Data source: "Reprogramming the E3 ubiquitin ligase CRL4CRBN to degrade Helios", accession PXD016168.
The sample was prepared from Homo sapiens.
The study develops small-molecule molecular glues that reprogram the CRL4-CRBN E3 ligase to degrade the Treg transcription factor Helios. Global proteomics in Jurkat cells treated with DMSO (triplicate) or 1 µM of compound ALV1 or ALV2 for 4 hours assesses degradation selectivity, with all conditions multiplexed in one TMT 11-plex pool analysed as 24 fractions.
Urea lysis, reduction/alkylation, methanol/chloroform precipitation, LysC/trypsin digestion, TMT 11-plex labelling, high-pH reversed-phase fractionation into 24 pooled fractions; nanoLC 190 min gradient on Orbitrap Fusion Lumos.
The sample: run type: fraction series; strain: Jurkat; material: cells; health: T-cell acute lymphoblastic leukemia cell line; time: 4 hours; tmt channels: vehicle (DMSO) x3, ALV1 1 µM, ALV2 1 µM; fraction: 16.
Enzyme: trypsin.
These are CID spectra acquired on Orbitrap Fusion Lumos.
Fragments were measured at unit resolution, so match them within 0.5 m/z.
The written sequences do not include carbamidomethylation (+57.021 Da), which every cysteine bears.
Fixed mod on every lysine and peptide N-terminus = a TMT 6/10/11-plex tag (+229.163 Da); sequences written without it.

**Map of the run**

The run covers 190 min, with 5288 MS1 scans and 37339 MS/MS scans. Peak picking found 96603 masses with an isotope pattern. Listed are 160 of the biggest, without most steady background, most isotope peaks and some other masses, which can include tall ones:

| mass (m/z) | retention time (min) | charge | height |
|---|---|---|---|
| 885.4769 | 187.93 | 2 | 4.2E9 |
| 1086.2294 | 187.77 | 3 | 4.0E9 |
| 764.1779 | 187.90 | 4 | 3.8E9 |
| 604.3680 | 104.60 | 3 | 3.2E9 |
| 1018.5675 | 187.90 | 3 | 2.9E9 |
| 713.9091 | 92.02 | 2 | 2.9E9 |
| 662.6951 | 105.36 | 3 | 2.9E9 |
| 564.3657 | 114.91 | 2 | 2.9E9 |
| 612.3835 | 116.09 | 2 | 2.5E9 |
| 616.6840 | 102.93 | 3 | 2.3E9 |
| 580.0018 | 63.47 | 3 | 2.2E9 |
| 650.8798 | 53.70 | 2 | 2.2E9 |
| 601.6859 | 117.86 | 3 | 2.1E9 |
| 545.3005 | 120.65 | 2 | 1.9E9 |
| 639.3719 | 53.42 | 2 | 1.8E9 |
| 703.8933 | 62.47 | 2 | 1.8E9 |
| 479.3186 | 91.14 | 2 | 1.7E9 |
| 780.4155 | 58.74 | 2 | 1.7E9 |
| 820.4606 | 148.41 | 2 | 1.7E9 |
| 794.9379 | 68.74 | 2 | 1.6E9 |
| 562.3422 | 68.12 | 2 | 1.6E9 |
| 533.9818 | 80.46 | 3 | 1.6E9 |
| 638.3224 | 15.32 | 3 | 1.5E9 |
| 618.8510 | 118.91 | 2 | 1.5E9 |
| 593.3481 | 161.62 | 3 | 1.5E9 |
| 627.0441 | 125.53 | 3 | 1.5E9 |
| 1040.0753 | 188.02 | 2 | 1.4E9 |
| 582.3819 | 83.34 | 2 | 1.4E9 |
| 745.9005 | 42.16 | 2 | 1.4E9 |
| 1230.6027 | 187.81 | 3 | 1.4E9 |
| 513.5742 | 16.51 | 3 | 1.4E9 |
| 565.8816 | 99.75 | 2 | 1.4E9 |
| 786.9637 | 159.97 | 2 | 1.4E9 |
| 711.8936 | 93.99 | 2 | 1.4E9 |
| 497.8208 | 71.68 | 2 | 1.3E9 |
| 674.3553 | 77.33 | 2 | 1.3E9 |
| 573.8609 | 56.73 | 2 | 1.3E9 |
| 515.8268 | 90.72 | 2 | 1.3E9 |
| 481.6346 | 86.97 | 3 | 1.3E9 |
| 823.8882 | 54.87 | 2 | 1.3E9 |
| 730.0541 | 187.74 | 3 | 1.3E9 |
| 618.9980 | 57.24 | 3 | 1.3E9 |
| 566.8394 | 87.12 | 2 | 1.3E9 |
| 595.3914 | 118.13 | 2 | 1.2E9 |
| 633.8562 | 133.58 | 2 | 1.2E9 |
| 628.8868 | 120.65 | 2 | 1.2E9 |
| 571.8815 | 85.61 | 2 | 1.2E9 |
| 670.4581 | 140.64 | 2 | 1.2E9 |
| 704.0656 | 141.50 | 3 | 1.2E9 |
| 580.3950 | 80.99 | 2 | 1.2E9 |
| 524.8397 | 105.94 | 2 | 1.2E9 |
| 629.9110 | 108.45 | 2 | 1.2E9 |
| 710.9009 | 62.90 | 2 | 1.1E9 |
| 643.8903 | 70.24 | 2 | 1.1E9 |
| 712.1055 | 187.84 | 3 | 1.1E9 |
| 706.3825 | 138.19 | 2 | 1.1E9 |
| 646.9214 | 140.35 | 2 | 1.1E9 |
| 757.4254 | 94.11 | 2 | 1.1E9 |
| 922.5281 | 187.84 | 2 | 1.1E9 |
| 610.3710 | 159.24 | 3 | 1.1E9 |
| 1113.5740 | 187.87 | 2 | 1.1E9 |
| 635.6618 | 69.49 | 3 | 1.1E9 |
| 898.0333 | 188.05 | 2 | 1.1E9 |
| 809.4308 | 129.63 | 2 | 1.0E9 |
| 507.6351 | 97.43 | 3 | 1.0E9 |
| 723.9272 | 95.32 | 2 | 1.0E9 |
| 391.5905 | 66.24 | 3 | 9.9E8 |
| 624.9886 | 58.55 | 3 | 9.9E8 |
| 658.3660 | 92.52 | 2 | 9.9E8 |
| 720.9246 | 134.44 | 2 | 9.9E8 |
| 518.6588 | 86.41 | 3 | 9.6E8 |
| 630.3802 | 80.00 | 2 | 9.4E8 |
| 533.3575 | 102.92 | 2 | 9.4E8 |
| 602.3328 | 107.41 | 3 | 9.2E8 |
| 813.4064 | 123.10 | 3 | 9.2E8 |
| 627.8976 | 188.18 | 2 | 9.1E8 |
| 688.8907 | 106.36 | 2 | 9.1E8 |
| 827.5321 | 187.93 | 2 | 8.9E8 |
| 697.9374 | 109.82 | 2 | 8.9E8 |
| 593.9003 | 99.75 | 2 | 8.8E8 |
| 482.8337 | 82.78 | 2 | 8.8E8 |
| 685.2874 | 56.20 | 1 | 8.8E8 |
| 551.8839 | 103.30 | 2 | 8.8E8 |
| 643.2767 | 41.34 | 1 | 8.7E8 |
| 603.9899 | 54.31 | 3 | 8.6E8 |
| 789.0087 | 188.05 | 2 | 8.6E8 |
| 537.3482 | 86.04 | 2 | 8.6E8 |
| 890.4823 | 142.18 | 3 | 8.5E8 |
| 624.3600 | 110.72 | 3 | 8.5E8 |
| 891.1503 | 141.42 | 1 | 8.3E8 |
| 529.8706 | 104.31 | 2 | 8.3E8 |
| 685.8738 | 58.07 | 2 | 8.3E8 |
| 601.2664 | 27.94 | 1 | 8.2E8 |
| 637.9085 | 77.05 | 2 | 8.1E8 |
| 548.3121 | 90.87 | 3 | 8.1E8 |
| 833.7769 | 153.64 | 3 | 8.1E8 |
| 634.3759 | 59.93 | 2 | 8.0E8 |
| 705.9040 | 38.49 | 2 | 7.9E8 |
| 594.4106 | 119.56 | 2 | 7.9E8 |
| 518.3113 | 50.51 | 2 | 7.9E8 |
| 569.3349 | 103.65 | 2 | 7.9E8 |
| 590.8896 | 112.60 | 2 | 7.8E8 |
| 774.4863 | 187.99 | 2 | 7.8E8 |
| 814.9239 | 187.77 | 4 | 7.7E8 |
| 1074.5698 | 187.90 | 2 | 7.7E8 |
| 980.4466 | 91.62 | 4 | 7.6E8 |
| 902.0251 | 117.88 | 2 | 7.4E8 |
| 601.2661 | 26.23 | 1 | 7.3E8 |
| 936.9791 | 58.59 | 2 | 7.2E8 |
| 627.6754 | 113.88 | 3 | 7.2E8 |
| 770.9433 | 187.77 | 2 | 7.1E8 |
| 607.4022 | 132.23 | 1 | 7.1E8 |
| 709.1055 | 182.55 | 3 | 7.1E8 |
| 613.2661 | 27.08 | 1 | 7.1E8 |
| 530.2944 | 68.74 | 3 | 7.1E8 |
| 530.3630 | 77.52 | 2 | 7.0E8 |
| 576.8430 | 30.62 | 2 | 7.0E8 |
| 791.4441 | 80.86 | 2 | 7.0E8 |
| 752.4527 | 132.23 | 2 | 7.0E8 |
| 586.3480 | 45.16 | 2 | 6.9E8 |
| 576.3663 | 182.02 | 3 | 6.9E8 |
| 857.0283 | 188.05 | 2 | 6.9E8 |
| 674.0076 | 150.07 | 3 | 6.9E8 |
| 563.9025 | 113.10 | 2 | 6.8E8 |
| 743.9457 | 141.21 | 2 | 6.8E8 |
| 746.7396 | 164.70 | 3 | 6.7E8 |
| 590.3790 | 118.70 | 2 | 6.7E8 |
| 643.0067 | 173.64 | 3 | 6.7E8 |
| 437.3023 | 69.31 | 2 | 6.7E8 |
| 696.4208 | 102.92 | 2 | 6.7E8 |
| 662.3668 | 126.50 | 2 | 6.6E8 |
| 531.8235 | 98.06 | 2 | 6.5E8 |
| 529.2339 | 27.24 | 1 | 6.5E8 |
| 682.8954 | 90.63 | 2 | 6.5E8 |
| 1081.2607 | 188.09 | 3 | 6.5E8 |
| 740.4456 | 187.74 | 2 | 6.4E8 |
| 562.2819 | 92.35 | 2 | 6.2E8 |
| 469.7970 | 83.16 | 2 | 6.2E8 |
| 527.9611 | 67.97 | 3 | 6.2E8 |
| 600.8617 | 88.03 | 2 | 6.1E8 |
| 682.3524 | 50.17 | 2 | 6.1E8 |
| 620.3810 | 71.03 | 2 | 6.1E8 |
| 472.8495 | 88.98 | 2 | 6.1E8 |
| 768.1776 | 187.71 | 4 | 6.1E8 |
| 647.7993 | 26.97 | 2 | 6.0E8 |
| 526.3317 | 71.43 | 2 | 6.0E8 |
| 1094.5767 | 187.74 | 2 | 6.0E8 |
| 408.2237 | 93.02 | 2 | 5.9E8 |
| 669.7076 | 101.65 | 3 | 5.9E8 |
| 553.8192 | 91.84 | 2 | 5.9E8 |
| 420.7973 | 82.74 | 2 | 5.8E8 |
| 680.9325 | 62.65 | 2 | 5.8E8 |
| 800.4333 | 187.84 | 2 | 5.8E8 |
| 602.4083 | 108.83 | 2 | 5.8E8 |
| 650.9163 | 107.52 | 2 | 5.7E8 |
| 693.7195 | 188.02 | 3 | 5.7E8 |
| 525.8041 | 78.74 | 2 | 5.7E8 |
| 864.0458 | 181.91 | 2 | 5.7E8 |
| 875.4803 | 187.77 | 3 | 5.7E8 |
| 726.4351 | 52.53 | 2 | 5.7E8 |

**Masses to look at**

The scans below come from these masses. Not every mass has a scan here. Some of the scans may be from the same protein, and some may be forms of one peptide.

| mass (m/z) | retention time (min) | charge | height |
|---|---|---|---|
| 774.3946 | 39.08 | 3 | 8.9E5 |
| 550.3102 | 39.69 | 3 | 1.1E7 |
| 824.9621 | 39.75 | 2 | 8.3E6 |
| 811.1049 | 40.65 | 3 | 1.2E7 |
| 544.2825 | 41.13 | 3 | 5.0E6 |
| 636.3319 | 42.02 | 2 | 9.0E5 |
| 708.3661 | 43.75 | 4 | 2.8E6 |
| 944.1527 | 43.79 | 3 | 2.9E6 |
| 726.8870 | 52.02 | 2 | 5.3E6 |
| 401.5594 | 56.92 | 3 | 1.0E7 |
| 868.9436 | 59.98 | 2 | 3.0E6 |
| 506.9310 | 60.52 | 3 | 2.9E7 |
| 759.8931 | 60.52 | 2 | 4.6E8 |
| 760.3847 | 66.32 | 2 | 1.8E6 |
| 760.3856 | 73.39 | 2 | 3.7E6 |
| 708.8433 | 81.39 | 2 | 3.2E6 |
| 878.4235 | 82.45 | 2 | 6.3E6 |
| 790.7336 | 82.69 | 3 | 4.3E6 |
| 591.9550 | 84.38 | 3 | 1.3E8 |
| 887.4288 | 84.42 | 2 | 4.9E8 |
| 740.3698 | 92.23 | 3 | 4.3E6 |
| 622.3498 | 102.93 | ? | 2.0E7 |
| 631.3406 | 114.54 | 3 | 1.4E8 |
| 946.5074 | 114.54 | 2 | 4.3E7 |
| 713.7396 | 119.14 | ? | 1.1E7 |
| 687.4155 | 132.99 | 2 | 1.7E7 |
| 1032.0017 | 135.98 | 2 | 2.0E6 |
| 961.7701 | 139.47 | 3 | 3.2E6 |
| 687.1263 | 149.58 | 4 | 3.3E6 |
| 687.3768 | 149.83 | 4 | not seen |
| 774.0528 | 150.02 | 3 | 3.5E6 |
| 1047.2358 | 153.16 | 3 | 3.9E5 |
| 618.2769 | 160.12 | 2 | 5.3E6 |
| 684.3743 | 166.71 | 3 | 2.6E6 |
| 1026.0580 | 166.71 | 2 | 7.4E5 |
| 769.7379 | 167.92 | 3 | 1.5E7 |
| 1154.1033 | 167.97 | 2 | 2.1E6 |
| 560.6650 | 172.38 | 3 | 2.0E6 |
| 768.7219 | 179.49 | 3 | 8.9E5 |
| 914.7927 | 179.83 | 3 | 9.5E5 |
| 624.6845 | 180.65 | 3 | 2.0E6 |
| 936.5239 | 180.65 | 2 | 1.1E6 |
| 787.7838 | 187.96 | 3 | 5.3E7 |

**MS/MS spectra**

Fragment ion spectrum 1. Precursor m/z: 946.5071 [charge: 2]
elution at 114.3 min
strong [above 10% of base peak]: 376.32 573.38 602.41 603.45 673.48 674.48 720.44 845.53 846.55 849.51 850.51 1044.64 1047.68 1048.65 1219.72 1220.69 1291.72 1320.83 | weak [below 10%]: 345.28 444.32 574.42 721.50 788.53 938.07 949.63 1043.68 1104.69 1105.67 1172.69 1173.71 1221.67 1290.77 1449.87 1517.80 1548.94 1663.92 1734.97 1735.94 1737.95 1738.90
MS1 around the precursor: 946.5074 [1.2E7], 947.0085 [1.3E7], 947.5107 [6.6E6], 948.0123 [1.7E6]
Candidate sequences:
1) DVEFEVVGDAPEK (confidence 0.99)
From: SUMO-activating enzyme subunit 2 (UBA2, Q9UBT2)
Annotation: {"b1": 345.28, "y1": 376.32, "b2": 444.32, "b3": 573.38, "b3 isotope": 574.42, "y3": 602.41, "y3 isotope": 603.45, "y4": 673.48, "y4 isotope": 674.48, "b4": 720.44, "b4 isotope": 721.50, "y5": 788.53, "y6": 845.53, "b5": 849.51, "y8": 1043.68, "b7": 1047.68, "b8": 1104.69, "y9": 1172.69, "b9": 1219.72, "b10": 1290.77}

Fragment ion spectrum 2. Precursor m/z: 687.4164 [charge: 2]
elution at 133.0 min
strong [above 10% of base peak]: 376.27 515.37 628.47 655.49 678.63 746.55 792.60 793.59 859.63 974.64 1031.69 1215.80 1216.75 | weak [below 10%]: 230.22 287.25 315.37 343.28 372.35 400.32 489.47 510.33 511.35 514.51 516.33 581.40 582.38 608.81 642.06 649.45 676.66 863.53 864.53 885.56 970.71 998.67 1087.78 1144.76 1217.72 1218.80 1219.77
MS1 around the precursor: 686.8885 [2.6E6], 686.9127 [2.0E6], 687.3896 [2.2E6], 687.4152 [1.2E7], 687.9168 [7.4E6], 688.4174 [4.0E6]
Candidate sequences:
1) GLDLPCLK (confidence 0.99)
From: Interferon-induced helicase C domain-containing protein 1 (IFIH1, Q9BYX4)
Annotation: {"b1": 287.25, "a2": 372.35, "y1": 376.27, "b2": 400.32, "y2": 489.47, "b3": 515.37, "b3 isotope": 516.33, "b4": 628.47, "y3": 649.45, "precursor-H2O++": 678.63, "y4": 746.55, "y5": 859.63, "b6": 885.56, "a7": 970.71, "y6": 974.64, "b7": 998.67, "y7": 1087.78}

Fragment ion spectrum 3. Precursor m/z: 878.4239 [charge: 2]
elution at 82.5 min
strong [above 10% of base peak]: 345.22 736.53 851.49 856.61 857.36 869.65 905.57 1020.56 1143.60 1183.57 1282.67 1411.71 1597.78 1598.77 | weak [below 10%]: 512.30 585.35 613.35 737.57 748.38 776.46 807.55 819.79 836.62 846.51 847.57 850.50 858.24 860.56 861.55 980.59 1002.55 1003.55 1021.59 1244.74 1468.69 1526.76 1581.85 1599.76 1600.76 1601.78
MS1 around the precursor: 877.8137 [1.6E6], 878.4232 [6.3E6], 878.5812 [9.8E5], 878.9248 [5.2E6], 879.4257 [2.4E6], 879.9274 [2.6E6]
Candidate sequences:
1) D(-h2o)QGTYEDYVEGLR (confidence 0.85)
From: Myosin light polypeptide 6 (MYL6, P60660)
Annotation: {"y3": 345.22, "b3": 512.30, "a4": 585.35, "b4": 613.35, "y6": 736.53, "y6 isotope": 737.57, "a5": 748.38, "b5": 776.46, "y7": 851.49, "precursor-H2O++": 869.65, "b6": 905.57, "y8": 980.59, "b7-H2O": 1002.55, "b7": 1020.56, "b7 isotope": 1021.59, "y9": 1143.60, "b8": 1183.57, "y10": 1244.74, "b9": 1282.67, "b10": 1411.71, "b11": 1468.69, "b12": 1581.85}

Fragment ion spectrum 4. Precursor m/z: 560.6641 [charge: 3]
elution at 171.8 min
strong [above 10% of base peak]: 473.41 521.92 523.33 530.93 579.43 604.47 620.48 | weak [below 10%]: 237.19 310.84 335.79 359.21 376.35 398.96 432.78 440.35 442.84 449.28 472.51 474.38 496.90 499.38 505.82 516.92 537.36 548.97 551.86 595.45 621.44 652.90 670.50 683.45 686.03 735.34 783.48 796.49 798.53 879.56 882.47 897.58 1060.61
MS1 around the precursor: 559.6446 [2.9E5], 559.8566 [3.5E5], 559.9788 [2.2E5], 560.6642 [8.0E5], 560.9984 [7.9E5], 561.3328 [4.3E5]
Candidate sequences:
1) AGDPILTYFPK (confidence 0.98)
From: Tectonic-3 (TCTN3, Q6NUS6)
Annotation: {"y3++": 310.84, "y1-NH3": 359.21, "y1": 376.35, "b6++": 398.96, "b7-H2O++": 440.35, "y5++": 442.84, "b7++": 449.28, "y2": 473.41, "y2 isotope": 474.38, "b8-H2O++": 521.92, "b8++": 530.93, "y8++ or b9++": 604.47, "y3": 620.48, "y3 isotope": 621.44, "b5": 683.45, "y4": 783.48, "b6": 796.49, "b7-H2O": 879.56, "b7": 897.58, "b8": 1060.61}

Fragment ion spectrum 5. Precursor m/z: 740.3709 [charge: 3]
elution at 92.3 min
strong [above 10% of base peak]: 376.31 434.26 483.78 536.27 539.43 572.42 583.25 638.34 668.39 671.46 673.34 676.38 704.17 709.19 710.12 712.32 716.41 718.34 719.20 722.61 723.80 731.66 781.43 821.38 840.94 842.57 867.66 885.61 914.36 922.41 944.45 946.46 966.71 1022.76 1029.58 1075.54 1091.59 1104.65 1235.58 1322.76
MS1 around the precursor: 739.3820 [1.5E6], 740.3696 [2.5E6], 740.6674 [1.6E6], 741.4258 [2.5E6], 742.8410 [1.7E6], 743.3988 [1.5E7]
Candidate sequences:
1) QVLTLTVCECLHGSGCR (confidence 0.99)
From: Desmoglein-2 (DSG2, Q14126)
Annotation: {"y5": 536.27, "b4": 671.46, "y6": 673.34, "y12++": 718.34, "b12++": 842.57, "b6-H2O": 867.66, "b6": 885.61, "b14++": 914.36, "y8": 946.46, "b7-H2O": 966.71, "y9": 1075.54, "y10": 1235.58}

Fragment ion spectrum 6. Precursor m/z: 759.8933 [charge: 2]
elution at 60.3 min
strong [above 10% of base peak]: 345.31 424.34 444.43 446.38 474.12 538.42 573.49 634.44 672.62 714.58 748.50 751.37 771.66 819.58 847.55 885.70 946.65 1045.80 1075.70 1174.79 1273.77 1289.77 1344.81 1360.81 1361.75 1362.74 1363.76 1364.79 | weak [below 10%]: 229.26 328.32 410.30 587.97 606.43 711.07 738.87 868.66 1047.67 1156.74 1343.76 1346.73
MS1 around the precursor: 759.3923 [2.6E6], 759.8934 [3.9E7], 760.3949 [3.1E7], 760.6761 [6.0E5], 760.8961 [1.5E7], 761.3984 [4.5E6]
Candidate sequences:
1) DECNVVEVVAR (confidence 0.99)
From: Nucleoplasmin-3 (NPM3, O75607)
Annotation: {"y2-NH3": 229.26, "y3 or b1": 345.31, "y4": 444.43, "a2": 446.38, "y5": 573.49, "y10++": 587.97, "a3": 606.43, "b3": 634.44, "y6": 672.62, "b4": 748.50, "precursor-H2O++": 751.37, "y7": 771.66, "a5": 819.58, "b5": 847.55, "y8-NH3": 868.66, "y8": 885.70, "b6": 946.65, "y9": 1045.80, "a7": 1047.67, "b7": 1075.70, "y10": 1174.79, "b9": 1273.77, "b10": 1344.81}

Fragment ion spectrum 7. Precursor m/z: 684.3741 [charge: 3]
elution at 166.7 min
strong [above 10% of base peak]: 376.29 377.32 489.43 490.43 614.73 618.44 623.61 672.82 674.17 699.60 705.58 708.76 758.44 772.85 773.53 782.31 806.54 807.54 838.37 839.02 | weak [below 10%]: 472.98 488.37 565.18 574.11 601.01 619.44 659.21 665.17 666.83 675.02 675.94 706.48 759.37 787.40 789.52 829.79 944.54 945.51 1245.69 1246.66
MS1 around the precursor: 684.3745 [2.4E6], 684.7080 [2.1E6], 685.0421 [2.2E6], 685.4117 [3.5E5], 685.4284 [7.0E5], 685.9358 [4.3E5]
Candidate sequences:
1) DNWISVDSVTSEIK (confidence 0.99)
From: Desmoglein-2 (DSG2, Q14126)
Annotation: {"y1": 376.29, "y1 isotope": 377.32, "y2": 489.43, "y2 isotope": 490.43, "b8++": 574.11, "y3": 618.44, "y3 isotope": 619.44, "b9++": 623.61, "b10++": 674.17, "y4": 705.58, "b4": 758.44, "b12-H2O++": 772.85, "b12++": 782.31, "y5-NH3": 789.52, "y5": 806.54, "y5 isotope": 807.54, "b13++": 838.37, "b6": 944.54, "b6 isotope": 945.51, "b9": 1245.69}

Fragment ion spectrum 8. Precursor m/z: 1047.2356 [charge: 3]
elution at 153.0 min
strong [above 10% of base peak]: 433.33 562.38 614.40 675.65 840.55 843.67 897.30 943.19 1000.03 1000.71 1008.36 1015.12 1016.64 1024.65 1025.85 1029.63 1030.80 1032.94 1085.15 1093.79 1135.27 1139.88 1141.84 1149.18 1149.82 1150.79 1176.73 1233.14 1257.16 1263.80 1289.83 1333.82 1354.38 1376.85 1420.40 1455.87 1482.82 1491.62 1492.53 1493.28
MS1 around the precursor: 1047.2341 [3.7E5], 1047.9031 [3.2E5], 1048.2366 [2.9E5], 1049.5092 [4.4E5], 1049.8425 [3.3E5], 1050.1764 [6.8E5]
Candidate sequences:
1) ASPEPELQLRPYQMEVAQPALEGK (confidence 0.99)
From: Interferon-induced helicase C domain-containing protein 1 (IFIH1, Q9BYX4)
Annotation: {"y2": 433.33, "y3": 562.38, "b4": 614.40, "y4": 675.65, "b6": 840.55, "y6": 843.67, "b15++": 1000.03, "y8-H2O": 1024.65, "y8-NH3": 1025.85, "b17++": 1085.15, "y9": 1141.84, "b18++": 1149.18, "y18++": 1150.79, "b9-H2O": 1176.73, "b20++": 1233.14, "y20++": 1263.80, "b21++": 1289.83, "b10-NH3": 1333.82, "b22++": 1354.38, "y22++": 1376.85, "y23++": 1420.40}

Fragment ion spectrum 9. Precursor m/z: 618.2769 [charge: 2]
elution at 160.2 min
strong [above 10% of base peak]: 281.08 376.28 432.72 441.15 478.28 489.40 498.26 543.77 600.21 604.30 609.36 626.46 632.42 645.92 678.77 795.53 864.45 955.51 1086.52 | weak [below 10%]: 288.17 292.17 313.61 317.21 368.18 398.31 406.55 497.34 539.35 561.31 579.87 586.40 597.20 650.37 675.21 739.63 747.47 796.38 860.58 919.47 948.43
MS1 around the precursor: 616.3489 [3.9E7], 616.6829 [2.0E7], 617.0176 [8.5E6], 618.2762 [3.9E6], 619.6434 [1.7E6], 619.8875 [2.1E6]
Candidate sequences:
1) SPFAYCMM (confidence 0.99)
From: Coatomer subunit gamma-1 (COPG1, Q9Y678)
Annotation: {"y2": 281.08, "b1": 317.21, "y3": 441.15, "b3": 561.31, "y4": 604.30, "precursor-H2O++": 609.36, "b4": 632.42, "y5": 675.21, "b5": 795.53, "b5 isotope": 796.38, "y7": 919.47, "b6": 955.51, "b7": 1086.52}

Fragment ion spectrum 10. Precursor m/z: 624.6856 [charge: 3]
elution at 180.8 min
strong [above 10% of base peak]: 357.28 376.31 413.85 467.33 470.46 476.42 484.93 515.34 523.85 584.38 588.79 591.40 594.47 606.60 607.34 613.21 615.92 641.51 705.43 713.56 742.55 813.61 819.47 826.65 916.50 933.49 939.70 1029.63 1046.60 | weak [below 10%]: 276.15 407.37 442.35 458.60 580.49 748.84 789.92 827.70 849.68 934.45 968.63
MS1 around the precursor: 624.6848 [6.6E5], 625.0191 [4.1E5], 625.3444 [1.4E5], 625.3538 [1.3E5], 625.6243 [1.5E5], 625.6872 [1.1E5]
Candidate sequences:
1) LLEQILNNNDSLTR (confidence 0.99)
From: Protein TALPID3 (KIAA0586, Q9BVV6)
Annotation: {"y2": 276.15, "b5++": 413.85, "y8++": 467.33, "b6++": 470.46, "y4": 476.42, "y9++": 523.85, "y10++": 580.49, "b8++": 584.38, "y5": 591.40, "b9++": 641.51, "y6": 705.43, "b4": 713.56, "b11++": 742.55, "b12-H2O++": 789.92, "y7": 819.47, "b5": 826.65, "b5 isotope": 827.70, "b13++": 849.68, "y8-NH3": 916.50, "y8": 933.49, "y8 isotope": 934.45, "b6": 939.70, "y9-NH3": 1029.63, "y9": 1046.60}

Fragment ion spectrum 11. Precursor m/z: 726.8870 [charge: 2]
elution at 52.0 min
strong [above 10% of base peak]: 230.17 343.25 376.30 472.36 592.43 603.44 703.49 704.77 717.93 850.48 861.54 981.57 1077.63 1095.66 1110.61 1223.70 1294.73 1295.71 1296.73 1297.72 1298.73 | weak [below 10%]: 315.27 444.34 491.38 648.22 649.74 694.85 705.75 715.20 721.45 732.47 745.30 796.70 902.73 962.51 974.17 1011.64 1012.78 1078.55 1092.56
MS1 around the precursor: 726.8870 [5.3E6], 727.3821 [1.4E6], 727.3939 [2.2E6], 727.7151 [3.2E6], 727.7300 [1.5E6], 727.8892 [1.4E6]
Candidate sequences:
1) IEMEETDK (confidence 0.99)
From: TNFAIP3-interacting protein 1 (TNIP1, Q15025)
Annotation: {"a1": 315.27, "b1": 343.25, "y1": 376.30, "a2": 444.34, "b2": 472.36, "y2": 491.38, "y3": 592.43, "b3": 603.44, "y4-H2O": 703.49, "precursor-H2O++": 717.93, "y4": 721.45, "b4": 732.47, "y5": 850.48, "b5": 861.54, "b6": 962.51, "y6": 981.57, "b7": 1077.63, "b7 isotope": 1078.55, "y7-H2O": 1092.56, "y7": 1110.61}

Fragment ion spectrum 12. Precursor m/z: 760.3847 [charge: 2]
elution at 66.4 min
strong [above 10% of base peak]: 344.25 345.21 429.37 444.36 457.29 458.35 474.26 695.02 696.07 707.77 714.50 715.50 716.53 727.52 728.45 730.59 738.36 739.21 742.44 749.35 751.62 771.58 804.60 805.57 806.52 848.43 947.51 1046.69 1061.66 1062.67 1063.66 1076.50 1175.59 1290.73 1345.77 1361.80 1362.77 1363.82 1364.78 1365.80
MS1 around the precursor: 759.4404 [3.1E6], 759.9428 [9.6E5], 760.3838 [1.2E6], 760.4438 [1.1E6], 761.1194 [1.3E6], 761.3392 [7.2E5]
Candidate sequences:
1) DECN(deam)VVEVVAR (confidence 0.99)
From: Nucleoplasmin-3 (NPM3, O75607)
Annotation: {"y4": 444.36, "b2": 474.26, "b4": 749.35, "precursor-H2O++": 751.62, "y7": 771.58, "b5": 848.43, "b6": 947.51, "y9": 1046.69, "b7": 1076.50, "y10": 1175.59, "b10": 1345.77}

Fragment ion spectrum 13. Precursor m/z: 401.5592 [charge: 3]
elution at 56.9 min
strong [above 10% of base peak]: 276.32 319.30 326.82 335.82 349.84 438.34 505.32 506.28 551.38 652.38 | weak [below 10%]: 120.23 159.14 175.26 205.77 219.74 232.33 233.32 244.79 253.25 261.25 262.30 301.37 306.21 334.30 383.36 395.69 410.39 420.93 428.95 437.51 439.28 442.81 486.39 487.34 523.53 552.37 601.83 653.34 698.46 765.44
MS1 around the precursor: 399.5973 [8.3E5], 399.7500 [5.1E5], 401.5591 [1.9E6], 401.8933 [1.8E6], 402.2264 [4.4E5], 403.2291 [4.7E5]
Candidate sequences:
1) AHLFWSGR (confidence 0.99)
From: Vacuolar protein sorting-associated protein 35 (VPS35, Q96QK1)
Annotation: {"imm(F)": 120.23, "imm(W)": 159.14, "y1": 175.26, "b2++": 219.74, "y2": 232.33, "b3++": 276.32, "y3": 319.30, "y5++": 326.82, "b4++": 349.84, "y6++": 383.36, "a2": 410.39, "b2": 438.34, "b2 isotope": 439.28, "b5++ or y7-H2O++": 442.81, "b6++": 486.39, "y4": 505.32, "y4 isotope": 506.28, "b3": 551.38, "b3 isotope": 552.37, "y5": 652.38, "y5 isotope": 653.34, "b4": 698.46, "y6": 765.44}

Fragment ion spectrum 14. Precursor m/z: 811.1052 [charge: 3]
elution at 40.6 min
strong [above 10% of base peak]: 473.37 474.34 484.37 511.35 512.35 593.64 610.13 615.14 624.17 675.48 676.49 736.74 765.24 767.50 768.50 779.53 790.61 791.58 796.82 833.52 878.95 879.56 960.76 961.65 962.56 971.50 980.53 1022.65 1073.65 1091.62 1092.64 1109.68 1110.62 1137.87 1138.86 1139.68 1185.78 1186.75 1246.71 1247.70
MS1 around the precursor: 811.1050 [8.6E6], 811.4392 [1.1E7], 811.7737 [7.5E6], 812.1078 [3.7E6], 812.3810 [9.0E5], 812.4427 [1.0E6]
Candidate sequences:
1) GPGAPASPSASHPQGLDTTPK (confidence 0.99)
From: Rho GTPase-activating protein 4 (ARHGAP4, P98171)
Annotation: {"y2": 473.37, "y2 isotope": 474.34, "a4": 484.37, "b4": 512.35, "y9++": 593.64, "b12++": 624.17, "y4": 675.48, "y4 isotope": 676.49, "b14++": 736.74, "b15++": 765.24, "b7": 767.50, "b7 isotope": 768.50, "y5": 790.61, "y5 isotope": 791.58, "b17++": 878.95, "y17++ or y7": 960.76, "b10": 1022.65, "b11-H2O": 1091.62, "b11": 1109.68, "b11 isotope": 1110.62, "y9": 1185.78, "b12": 1246.71}

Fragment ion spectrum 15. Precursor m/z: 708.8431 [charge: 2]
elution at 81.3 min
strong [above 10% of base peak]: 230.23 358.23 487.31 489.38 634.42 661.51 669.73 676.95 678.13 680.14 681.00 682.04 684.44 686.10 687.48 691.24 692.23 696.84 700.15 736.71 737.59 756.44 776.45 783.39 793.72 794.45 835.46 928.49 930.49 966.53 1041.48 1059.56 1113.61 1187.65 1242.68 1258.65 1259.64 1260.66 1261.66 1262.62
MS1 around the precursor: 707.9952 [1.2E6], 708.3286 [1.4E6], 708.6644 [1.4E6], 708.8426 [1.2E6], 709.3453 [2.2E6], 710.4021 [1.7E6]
Candidate sequences:
1) QEFSNMFER (confidence 0.99)
From: Helicase ARIP4 (RAD54L2, Q9Y4B4)
Annotation: {"b1": 358.23, "b2": 487.31, "b3": 634.42, "precursor-H2O++": 700.15, "y6": 783.39, "b5": 835.46, "y7": 930.49, "b6": 966.53, "y8-H2O": 1041.48, "y8": 1059.56, "b7": 1113.61, "b8": 1242.68}

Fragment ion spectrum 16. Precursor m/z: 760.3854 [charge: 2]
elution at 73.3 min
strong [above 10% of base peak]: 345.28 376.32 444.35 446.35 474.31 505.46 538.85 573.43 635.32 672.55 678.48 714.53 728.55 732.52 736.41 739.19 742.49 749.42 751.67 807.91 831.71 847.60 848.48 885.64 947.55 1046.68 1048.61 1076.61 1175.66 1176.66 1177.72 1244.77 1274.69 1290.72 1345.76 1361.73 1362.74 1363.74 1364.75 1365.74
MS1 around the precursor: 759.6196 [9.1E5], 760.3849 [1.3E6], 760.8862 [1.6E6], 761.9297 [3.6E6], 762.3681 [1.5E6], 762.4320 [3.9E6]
The same precursor as scan 12, but 7 min later. The peaks in common include that scan's b4, b5, b6, b7, b10, y4, y9 and y10.
Candidate sequences:
1) DECN(deam)VVEVVAR (confidence 0.90)
From: Nucleoplasmin-3 (NPM3, O75607)
Annotation: {"y3 or b1": 345.28, "y4": 444.35, "a2": 446.35, "b2": 474.31, "y5": 573.43, "y6": 672.55, "b4-NH3": 732.52, "b4": 749.42, "precursor-H2O++": 751.67, "b5": 848.48, "b6": 947.55, "y9": 1046.68, "a7": 1048.61, "b7": 1076.61, "y10": 1175.66, "y10 isotope": 1176.66, "b9": 1274.69, "b10": 1345.76}

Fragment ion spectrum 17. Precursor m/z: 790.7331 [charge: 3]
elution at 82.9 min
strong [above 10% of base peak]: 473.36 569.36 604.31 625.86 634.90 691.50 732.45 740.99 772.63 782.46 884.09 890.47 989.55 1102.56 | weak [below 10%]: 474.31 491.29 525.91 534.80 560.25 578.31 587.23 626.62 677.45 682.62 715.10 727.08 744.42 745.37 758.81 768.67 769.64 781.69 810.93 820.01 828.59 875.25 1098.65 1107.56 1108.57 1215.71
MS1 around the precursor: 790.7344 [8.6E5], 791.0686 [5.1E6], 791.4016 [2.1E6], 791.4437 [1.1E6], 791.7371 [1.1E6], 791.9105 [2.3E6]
Candidate sequences:
1) LGGHCLNSSLLVTGQPCGDR (confidence 0.90)
From: Helicase ARIP4 (RAD54L2, Q9Y4B4)
Annotation: {"b7++": 491.29, "b8++": 534.80, "b9-H2O++": 569.36, "b9++": 578.31, "y5-NH3": 587.23, "y5": 604.31, "b10-H2O++": 625.86, "b10++": 634.90, "b11-H2O++": 682.62, "b11++": 691.50, "y6": 732.45, "b12++": 740.99, "b13-H2O++": 782.46, "b14-H2O++": 810.93, "b14++": 820.01, "b15++": 884.09, "y8": 890.47, "y9": 989.55, "b19++": 1098.65, "y10": 1102.56, "y11": 1215.71}

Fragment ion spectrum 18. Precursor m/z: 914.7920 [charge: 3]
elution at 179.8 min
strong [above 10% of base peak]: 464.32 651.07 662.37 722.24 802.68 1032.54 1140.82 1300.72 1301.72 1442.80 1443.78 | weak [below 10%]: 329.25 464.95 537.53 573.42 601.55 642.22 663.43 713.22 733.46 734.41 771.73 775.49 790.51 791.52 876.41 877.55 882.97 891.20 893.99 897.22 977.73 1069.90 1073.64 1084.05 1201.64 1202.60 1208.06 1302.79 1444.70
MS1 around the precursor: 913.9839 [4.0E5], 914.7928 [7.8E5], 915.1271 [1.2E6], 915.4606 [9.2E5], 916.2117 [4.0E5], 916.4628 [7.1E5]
Candidate sequences:
1) VPFCGPGEQVPGPDSLTLGDDSIR (confidence 0.90)
From: Palmitoyltransferase ZDHHC8 (ZDHHC8, Q9ULC8)
Annotation: {"b1": 329.25, "b3": 573.42, "b9++": 601.55, "b10++": 651.07, "y6": 662.37, "y6 isotope": 663.43, "y14++": 722.24, "b4": 733.46, "b4 isotope": 734.41, "y15++": 771.73, "y7": 775.49, "b5": 790.51, "b5 isotope": 791.52, "y8": 876.41, "y17-H2O++": 891.20, "b8": 1073.64, "b9": 1201.64, "b9 isotope": 1202.60, "b10": 1300.72, "b10 isotope": 1301.72, "y14": 1442.80}

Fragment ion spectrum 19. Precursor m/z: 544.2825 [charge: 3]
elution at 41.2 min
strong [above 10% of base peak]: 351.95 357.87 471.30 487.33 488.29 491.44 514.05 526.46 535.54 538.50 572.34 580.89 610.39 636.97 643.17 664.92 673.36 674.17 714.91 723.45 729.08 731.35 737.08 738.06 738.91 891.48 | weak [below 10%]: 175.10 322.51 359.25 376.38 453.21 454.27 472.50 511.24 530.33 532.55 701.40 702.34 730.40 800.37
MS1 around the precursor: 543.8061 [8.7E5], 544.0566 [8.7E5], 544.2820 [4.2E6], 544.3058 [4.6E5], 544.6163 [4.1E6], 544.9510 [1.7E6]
Candidate sequences:
1) EEWGCLRPAQR (confidence 0.99)
From: Zinc finger protein 764 (ZNF764, Q96H86) (or a close relative)
Annotation: {"y1": 175.10, "b1": 359.25, "y4-H2O": 453.21, "y4": 471.30, "b2": 488.29, "precursor-H2O+++": 538.50, "y9++": 572.34, "b7++": 580.89, "y5-NH3": 610.39, "y10++": 636.97, "b9++": 664.92, "y6-NH3": 723.45, "b10++": 729.08, "b4": 731.35, "b5": 891.48}

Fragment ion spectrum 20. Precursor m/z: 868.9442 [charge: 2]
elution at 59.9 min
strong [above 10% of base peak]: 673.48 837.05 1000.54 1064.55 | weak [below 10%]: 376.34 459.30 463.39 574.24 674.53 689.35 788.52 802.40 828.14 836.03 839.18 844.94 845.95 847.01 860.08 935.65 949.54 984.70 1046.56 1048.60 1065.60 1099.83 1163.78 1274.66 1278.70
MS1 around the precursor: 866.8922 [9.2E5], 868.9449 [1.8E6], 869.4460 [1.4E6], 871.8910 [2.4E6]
Candidate sequences:
1) NDDDIM(ox)DPISK (confidence 0.99)
From: Serine/threonine-protein phosphatase 4 regulatory subunit 3A (PPP4R3A, Q6IN85)
Annotation: {"y1": 376.34, "b2": 459.30, "y2": 463.39, "b3": 574.24, "y4": 673.48, "y4 isotope": 674.53, "b4": 689.35, "b5": 802.40, "precursor-H2O++": 860.08, "b6": 949.54, "y7": 1048.60, "b7": 1064.55, "b7 isotope": 1065.60, "y8": 1163.78, "b9": 1274.66, "y9": 1278.70}

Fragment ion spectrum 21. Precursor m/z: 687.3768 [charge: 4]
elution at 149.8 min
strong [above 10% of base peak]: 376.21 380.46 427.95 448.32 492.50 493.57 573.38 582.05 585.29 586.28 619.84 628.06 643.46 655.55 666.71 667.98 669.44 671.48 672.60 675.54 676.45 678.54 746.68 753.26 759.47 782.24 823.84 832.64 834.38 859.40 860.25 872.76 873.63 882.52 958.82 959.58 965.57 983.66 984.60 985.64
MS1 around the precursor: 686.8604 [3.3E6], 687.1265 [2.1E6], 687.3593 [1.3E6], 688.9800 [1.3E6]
Candidate sequences:
1) ASNAWILQQHIATVPSLTHLCR isolated at M+1 (confidence 0.98)
From: Ankyrin repeat and SOCS box protein 3 (ASB3, Q9Y575)
Annotation: {"y3": 448.32, "y8++": 492.50, "b4": 573.38, "y4": 585.29, "y11++": 628.06, "y12-H2O++": 675.54, "b11++": 746.68, "y13++": 753.26, "b5": 759.47, "b12++": 782.24, "b13++": 832.64, "y8": 983.66, "y8 isotope": 984.60}

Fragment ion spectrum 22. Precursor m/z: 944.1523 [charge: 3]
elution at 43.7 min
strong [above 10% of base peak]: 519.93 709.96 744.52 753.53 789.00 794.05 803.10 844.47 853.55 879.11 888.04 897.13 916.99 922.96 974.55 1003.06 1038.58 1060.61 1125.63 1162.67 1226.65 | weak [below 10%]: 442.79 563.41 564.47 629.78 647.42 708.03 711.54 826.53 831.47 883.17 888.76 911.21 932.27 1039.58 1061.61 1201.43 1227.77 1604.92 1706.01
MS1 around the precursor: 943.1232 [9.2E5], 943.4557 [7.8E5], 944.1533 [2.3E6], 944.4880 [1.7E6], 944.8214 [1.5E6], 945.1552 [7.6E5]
Candidate sequences:
1) AKPESVSTCSVTSPDDM(ox)STK (confidence 0.99)
From: Retinoic acid-induced protein 1 (RAI1, Q7Z5J4)
Annotation: {"b4++": 442.79, "y7++": 519.93, "y8++": 563.41, "b8++": 629.78, "b9++": 709.96, "y4": 711.54, "b10-H2O++": 744.52, "b10++": 753.53, "b11-H2O++": 794.05, "b11++": 803.10, "y5": 826.53, "y19+++ or b12-H2O++": 844.47, "b12++": 853.55, "b13-H2O++": 888.04, "b13++": 897.13, "b15++": 1003.06, "y7": 1038.58, "y7 isotope": 1039.58, "b16++": 1060.61, "y8": 1125.63, "y9": 1226.65, "y9 isotope": 1227.77, "b11": 1604.92, "b12": 1706.01}

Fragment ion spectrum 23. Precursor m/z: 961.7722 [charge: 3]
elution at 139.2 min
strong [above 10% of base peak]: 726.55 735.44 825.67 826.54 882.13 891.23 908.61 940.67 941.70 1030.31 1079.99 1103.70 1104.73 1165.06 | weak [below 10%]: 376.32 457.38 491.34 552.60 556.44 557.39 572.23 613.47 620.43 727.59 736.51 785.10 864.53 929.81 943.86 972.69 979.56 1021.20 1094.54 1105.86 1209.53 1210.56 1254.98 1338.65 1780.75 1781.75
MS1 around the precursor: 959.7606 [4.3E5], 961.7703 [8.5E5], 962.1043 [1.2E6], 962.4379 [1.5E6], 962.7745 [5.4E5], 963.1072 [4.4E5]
Candidate sequences:
1) GGLVGLVDYPDDDEDDDEDEDK (confidence 0.99)
From: Serine/threonine-protein phosphatase 4 regulatory subunit 3A (PPP4R3A, Q6IN85)
Annotation: {"y1": 376.32, "b3": 457.38, "y2": 491.34, "b4": 556.44, "b4 isotope": 557.39, "b5": 613.47, "y3": 620.43, "b6": 726.55, "b6 isotope": 727.59, "y4": 735.44, "y4 isotope": 736.51, "y11++": 785.10, "b7": 825.67, "b7 isotope": 826.54, "y5": 864.53, "y13-H2O++": 882.13, "y13++": 891.23, "b8": 940.67, "b8 isotope": 941.70, "y14++": 972.69, "y6": 979.56, "y15++": 1030.31, "y7": 1094.54, "b9": 1103.70, "b9 isotope": 1104.73, "y8": 1209.53, "y8 isotope": 1210.56, "y9": 1338.65, "y13": 1780.75, "y13 isotope": 1781.75}

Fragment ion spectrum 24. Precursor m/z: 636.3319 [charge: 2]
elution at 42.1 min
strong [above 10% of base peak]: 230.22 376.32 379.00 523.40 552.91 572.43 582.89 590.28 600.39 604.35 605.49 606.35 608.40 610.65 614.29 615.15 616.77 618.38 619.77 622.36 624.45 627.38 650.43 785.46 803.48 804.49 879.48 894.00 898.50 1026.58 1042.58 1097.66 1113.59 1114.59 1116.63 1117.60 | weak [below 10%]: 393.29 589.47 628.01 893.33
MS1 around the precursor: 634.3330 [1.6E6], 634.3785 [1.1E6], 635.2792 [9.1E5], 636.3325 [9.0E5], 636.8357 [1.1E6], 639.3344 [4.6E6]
Candidate sequences:
1) YGGDYLQAR (confidence 0.99)
From: NXPE family member 3 (NXPE3, Q969Y0)
Annotation: {"b1": 393.29, "b4-H2O": 604.35, "b4": 622.36, "precursor-H2O++": 627.38, "y5": 650.43, "b5": 785.46, "y7-H2O": 804.49, "y8": 879.48, "b6": 898.50, "b7": 1026.58, "b8": 1097.66}

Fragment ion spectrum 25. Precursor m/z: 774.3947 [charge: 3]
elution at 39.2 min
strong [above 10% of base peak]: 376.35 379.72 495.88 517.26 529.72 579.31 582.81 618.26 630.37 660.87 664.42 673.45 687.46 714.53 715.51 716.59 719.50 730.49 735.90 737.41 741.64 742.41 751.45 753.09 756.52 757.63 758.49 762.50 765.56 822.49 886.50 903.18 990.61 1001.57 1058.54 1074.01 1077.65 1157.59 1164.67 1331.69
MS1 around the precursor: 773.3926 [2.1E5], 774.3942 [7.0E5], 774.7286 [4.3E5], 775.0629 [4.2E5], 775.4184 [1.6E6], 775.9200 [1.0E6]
Candidate sequences:
1) GDDLGAQDGVSSPAASPGHVVR (confidence 0.99)
From: Cerebellar degeneration-related protein 2-like (CDR2L, Q86X02)
Annotation: {"y7++": 376.35, "b6++": 379.72, "y10++": 495.88, "b3": 517.26, "b10++": 579.31, "y12++": 582.81, "b4": 630.37, "y14++": 660.87, "y6": 664.42, "b5": 687.46, "a6": 730.49, "b14-H2O++": 741.64, "y7": 751.45, "b6": 758.49, "y8": 822.49, "b7": 886.50, "y19++": 903.18, "y10": 990.61, "b8": 1001.57, "b9": 1058.54, "b21++": 1074.01, "y11": 1077.65, "b10": 1157.59, "y12": 1164.67, "b12": 1331.69}

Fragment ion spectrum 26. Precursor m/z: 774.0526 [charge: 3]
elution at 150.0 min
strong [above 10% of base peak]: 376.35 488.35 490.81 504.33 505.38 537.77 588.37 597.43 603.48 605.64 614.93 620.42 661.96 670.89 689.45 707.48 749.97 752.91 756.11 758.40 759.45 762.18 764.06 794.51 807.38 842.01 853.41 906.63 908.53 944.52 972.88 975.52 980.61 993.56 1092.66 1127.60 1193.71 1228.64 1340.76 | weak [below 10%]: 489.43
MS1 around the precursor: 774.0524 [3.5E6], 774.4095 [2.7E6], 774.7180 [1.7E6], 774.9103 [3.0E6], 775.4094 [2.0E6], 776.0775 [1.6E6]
Candidate sequences:
1) TLEGEFSVTM(ox)WSSDEK (confidence 0.99)
From: Transcriptional repressor protein YY1 (YY1, P25490)
Annotation: {"y1": 376.35, "y2-NH3": 488.35, "y6++": 490.81, "y2": 505.38, "b8-H2O++": 537.77, "b9-H2O++": 588.37, "b9++": 597.43, "y3-NH3": 603.48, "y8++": 614.93, "y3": 620.42, "b10-H2O++": 661.96, "b10++": 670.89, "y4-H2O": 689.45, "y4": 707.48, "b11++": 764.06, "y5": 794.51, "b12++": 807.38, "b13-H2O++": 842.01, "b6": 906.63, "b14++": 908.53, "b15++": 972.88, "b7-H2O": 975.52, "y6": 980.61, "b7": 993.56, "b8": 1092.66, "y7": 1127.60, "b9": 1193.71, "y8": 1228.64, "b10": 1340.76}

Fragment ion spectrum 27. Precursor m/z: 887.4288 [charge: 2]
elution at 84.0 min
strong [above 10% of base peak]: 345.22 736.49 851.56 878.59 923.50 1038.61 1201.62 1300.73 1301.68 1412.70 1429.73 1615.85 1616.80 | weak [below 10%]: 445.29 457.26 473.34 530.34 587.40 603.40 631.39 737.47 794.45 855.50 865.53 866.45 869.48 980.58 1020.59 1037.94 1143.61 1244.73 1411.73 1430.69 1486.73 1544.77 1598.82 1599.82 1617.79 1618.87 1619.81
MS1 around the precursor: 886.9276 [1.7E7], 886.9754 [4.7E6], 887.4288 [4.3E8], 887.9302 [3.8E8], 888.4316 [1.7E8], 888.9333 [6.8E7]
Relative to scan 3, this peptide measures about 18.01 Da heavier. The peaks in common include that scan's y6, y7, y8, y9 and y10. Moved by the same mass: scan 3's b3 to 530.34, b4 to 631.39, b5 to 794.45, b6 to 923.50, b7 to 1038.61.
Candidate sequences:
1) DQGTYEDYVEGLR (confidence 0.99)
From: Myosin light polypeptide 6 (MYL6, P60660)
Annotation: {"y3 or b1": 345.22, "a2": 445.29, "y4-NH3": 457.26, "b2": 473.34, "b3": 530.34, "a4": 603.40, "b4": 631.39, "y6": 736.49, "y6 isotope": 737.47, "b5": 794.45, "y7": 851.56, "precursor-H2O++": 878.59, "b6": 923.50, "y8": 980.58, "b7-H2O": 1020.59, "b7": 1038.61, "y9": 1143.61, "b8": 1201.62, "y10": 1244.73, "b9": 1300.73, "y11": 1301.68, "b10-NH3 or y12-NH3": 1412.70, "y12": 1429.73, "y12 isotope": 1430.69, "b11": 1486.73, "b12": 1599.82}

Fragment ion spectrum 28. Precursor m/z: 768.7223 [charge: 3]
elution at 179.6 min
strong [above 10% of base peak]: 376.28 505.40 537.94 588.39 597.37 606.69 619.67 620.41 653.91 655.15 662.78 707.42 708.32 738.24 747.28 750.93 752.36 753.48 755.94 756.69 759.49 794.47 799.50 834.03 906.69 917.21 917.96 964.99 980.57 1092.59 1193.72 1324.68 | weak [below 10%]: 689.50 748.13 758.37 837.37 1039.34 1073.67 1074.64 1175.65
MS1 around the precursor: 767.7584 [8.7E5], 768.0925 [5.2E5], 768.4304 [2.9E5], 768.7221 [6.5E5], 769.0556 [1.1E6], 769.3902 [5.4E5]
Relative to scan 26, the neutral mass is about 15.99 Da lighter. Shared peaks include that scan's b9, b9++, y1, y2, y3, y4, y5 and y6. Shifted by that mass, divided by the ion's charge: scan 26's b10 to 1324.68, b10++ to 662.78, b11++ to 755.94, b12++ to 799.50, b15++ to 964.99.
Candidate sequences:
1) TLEGEFSVTMWSSDEK (confidence 0.99)
From: Transcriptional repressor protein YY1 (YY1, P25490)
Annotation: {"y1": 376.28, "y2": 505.40, "b8-H2O++": 537.94, "b9-H2O++": 588.39, "b9++": 597.37, "y8++": 606.69, "y3": 620.41, "b10-H2O++": 653.91, "b10++": 662.78, "y4-H2O": 689.50, "y4": 707.42, "y4 isotope": 708.32, "b11++": 755.94, "b5": 759.49, "y5": 794.47, "b12++": 799.50, "b13-H2O++": 834.03, "b15++": 964.99, "y6": 980.57, "b8": 1092.59, "b9-H2O": 1175.65, "b9": 1193.72, "b10": 1324.68}

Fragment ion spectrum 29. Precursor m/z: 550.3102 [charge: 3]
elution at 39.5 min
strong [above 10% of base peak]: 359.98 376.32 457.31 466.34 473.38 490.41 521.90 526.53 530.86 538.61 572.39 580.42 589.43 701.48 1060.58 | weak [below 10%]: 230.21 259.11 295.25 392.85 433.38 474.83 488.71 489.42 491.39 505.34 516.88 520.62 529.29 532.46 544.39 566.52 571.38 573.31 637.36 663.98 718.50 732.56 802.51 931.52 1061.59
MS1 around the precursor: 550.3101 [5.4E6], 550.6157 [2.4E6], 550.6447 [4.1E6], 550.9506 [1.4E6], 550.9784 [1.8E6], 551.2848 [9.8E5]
Candidate sequences:
1) QTIETEEVNK (confidence 0.99)
From: Rho GTPase-activating protein 4 (ARHGAP4, P98171)
Annotation: {"y3++": 295.25, "y4++": 359.98, "y1": 376.32, "b5-H2O++": 392.85, "b6-H2O++": 457.31, "y2-NH3": 473.38, "y6++": 474.83, "y2": 490.41, "y2 isotope": 491.39, "b7-H2O++": 521.90, "b7++": 530.86, "b3": 572.39, "b3 isotope": 573.31, "b8++": 580.42, "y3": 589.43, "b4": 701.48, "y4": 718.50, "b5": 802.51, "b6": 931.52, "b7": 1060.58, "b7 isotope": 1061.59}

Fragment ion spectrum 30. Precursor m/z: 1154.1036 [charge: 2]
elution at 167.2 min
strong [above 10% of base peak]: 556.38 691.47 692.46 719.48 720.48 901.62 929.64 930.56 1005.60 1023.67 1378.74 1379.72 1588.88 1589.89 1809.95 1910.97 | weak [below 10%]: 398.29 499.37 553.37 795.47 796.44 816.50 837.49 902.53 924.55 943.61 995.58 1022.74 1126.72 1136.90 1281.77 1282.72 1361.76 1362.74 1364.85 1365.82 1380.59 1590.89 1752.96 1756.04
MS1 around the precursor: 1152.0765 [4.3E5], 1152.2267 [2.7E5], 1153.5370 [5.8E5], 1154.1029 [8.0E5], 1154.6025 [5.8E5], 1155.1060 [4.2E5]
Candidate sequences:
1) PATGYPLPPQIFNESQYR (confidence 0.99)
From: Adapter SH3BGRL (SH3BGRL, O75368)
Annotation: {"b2": 398.29, "b3": 499.37, "y4": 553.37, "b4": 556.38, "a5": 691.47, "b5": 719.48, "b5 isotope": 720.48, "y6": 796.44, "b6": 816.50, "a7": 901.62, "b7": 929.64, "b7 isotope": 930.56, "y7": 943.61, "y10": 1281.77, "y11-NH3": 1361.76, "y11-NH3 isotope": 1362.74, "b11": 1364.85, "y11": 1378.74, "y13": 1588.88}

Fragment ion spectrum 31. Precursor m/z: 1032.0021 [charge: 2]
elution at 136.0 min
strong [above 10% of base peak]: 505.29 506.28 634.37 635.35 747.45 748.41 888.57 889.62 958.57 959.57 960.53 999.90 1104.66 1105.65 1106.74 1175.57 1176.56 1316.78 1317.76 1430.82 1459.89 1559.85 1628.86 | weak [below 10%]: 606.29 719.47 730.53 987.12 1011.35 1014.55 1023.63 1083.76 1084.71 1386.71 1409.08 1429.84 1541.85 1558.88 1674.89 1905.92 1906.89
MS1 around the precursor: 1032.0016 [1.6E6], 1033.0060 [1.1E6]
Candidate sequences:
1) CDEIPDSEPILEFNR (confidence 0.90)
From: Protein TALPID3 (KIAA0586, Q9BVV6)
Annotation: {"b2": 505.29, "b2 isotope": 506.28, "a3": 606.29, "b3": 634.37, "b3 isotope": 635.35, "a4": 719.47, "b4-NH3": 730.53, "b4": 747.45, "b4 isotope": 748.41, "y7": 888.57, "b6": 959.57, "y9": 1104.66, "b8": 1175.57, "y11": 1316.78, "y12": 1429.84, "y13-NH3": 1541.85, "y13": 1558.88}

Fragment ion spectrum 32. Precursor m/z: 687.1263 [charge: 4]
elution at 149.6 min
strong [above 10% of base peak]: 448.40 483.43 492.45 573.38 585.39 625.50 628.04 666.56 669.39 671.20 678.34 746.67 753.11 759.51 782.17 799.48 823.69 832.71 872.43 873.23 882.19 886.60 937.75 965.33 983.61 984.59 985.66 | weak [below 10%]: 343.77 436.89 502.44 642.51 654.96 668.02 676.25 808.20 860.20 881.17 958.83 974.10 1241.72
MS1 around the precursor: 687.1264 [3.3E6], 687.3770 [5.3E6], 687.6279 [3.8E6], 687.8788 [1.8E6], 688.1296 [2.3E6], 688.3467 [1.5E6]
Candidate sequences:
1) ASNAWILQQHIATVPSLTHLCR (confidence 0.99)
From: Ankyrin repeat and SOCS box protein 3 (ASB3, Q9Y575)
Annotation: {"y5++": 343.77, "b6++": 436.89, "y3": 448.40, "y8++": 492.45, "b3": 502.44, "b4": 573.38, "y4": 585.39, "y16+++": 625.50, "y11++": 628.04, "y5-NH3": 669.39, "b11++": 746.67, "y13++": 753.11, "b5": 759.51, "b12++": 782.17, "y6": 799.48, "y14-H2O++": 808.20, "b13-H2O++": 823.69, "b13++": 832.71, "b14-H2O++": 873.23, "y15++": 881.17, "b14++": 882.19, "y7": 886.60, "y16++": 937.75, "b16-H2O++": 965.33, "b16++": 974.10, "y8": 983.61, "y8 isotope": 984.59, "b9": 1241.72}

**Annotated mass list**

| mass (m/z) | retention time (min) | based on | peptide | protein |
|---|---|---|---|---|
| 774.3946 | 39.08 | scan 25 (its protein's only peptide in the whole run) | GDDLGAQDGVSSPAASPGHVVR | CDR2L (rests on one peptide) |
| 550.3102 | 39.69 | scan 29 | QTIETEEVNK | ARHGAP4 |
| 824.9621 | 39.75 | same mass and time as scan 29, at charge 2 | QTIETEEVNK | ARHGAP4 |
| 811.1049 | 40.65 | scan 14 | GPGAPASPSASHPQGLDTTPK | ARHGAP4 |
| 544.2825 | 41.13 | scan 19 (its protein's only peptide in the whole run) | EEWGCLRPAQR | ZNF764 (or a close relative) (rests on one peptide) |
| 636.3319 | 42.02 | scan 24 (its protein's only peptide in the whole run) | YGGDYLQAR | NXPE3 (rests on one peptide) |
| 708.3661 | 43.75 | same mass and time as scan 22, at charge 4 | AKPESVSTCSVTSPDDM(ox)STK | RAI1 |
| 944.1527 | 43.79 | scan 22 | AKPESVSTCSVTSPDDM(ox)STK | RAI1 |
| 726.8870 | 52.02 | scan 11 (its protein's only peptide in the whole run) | IEMEETDK | TNIP1 (rests on one peptide) |
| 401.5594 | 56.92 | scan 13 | AHLFWSGR | VPS35 |
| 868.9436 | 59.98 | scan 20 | NDDDIM(ox)DPISK | PPP4R3A |
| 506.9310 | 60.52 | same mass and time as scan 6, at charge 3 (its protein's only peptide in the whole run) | DECNVVEVVAR | NPM3 (rests on one peptide) |
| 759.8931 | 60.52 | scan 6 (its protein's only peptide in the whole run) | DECNVVEVVAR | NPM3 (rests on one peptide) |
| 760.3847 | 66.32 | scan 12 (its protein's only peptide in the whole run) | DECN(deam)VVEVVAR | NPM3 (rests on one peptide) |
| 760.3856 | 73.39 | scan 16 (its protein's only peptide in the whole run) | DECN(deam)VVEVVAR | NPM3 (rests on one peptide) |
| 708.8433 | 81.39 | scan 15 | QEFSNMFER | RAD54L2 |
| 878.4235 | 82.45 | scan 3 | D(-h2o)QGTYEDYVEGLR | MYL6 |
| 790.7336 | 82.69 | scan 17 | LGGHCLNSSLLVTGQPCGDR | RAD54L2 |
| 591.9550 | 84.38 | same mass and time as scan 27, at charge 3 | DQGTYEDYVEGLR | MYL6 |
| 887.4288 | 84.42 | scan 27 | DQGTYEDYVEGLR | MYL6 |
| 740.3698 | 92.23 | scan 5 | QVLTLTVCECLHGSGCR | DSG2 |
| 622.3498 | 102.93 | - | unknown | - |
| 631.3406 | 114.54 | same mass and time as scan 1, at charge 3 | DVEFEVVGDAPEK | UBA2 |
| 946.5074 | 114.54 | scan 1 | DVEFEVVGDAPEK | UBA2 |
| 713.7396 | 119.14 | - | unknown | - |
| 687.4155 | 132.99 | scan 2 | GLDLPCLK | IFIH1 |
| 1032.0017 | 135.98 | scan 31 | CDEIPDSEPILEFNR | KIAA0586 |
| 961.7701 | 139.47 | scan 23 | GGLVGLVDYPDDDEDDDEDEDK | PPP4R3A |
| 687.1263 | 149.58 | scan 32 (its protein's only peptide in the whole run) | ASNAWILQQHIATVPSLTHLCR | ASB3 (rests on one peptide) |
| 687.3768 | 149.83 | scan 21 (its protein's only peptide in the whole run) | ASNAWILQQHIATVPSLTHLCR isolated at M+1 | ASB3 (rests on one peptide) |
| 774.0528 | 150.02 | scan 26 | TLEGEFSVTM(ox)WSSDEK | YY1 |
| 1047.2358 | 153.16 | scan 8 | ASPEPELQLRPYQMEVAQPALEGK | IFIH1 |
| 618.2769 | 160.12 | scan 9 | SPFAYCMM | COPG1 |
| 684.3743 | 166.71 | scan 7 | DNWISVDSVTSEIK | DSG2 |
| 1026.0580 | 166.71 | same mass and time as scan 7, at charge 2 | DNWISVDSVTSEIK | DSG2 |
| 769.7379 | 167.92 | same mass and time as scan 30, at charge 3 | PATGYPLPPQIFNESQYR | SH3BGRL |
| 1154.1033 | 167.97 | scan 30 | PATGYPLPPQIFNESQYR | SH3BGRL |
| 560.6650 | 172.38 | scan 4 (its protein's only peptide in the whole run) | AGDPILTYFPK | TCTN3 (rests on one peptide) |
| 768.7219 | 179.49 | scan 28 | TLEGEFSVTMWSSDEK | YY1 |
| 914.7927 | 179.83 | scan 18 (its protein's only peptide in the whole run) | VPFCGPGEQVPGPDSLTLGDDSIR | ZDHHC8 (rests on one peptide) |
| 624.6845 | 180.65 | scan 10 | LLEQILNNNDSLTR | KIAA0586 |
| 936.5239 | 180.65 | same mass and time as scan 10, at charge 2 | LLEQILNNNDSLTR | KIAA0586 |
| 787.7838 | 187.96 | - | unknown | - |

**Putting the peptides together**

- Scans 2 and 8: 2 peptides of Interferon-induced helicase C domain-containing protein 1 (IFIH1, Q9BYX4). These scans cover residues 300-323 and 976-983 of its 1025 residues.
- Scans 5 and 7: 2 peptides of Desmoglein-2 (DSG2, Q14126). These scans cover residues 435-448 and 584-600 of its 1118 residues.
- Scans 10 and 31: 2 peptides of Protein TALPID3 (KIAA0586, Q9BVV6). These scans cover residues 366-379 and 868-882 of its 1533 residues.
- Scans 14 and 29: 2 peptides of Rho GTPase-activating protein 4 (ARHGAP4, P98171). These scans cover residues 372-381 and 924-944 of its 946 residues.
- Scans 15 and 17: 2 peptides of Helicase ARIP4 (RAD54L2, Q9Y4B4). These scans cover residues 518-526 and 1226-1245 of its 1467 residues.
- Scans 20 and 23: 2 peptides of Serine/threonine-protein phosphatase 4 regulatory subunit 3A (PPP4R3A, Q6IN85). These scans cover residues 705-715 and 798-819 of its 833 residues.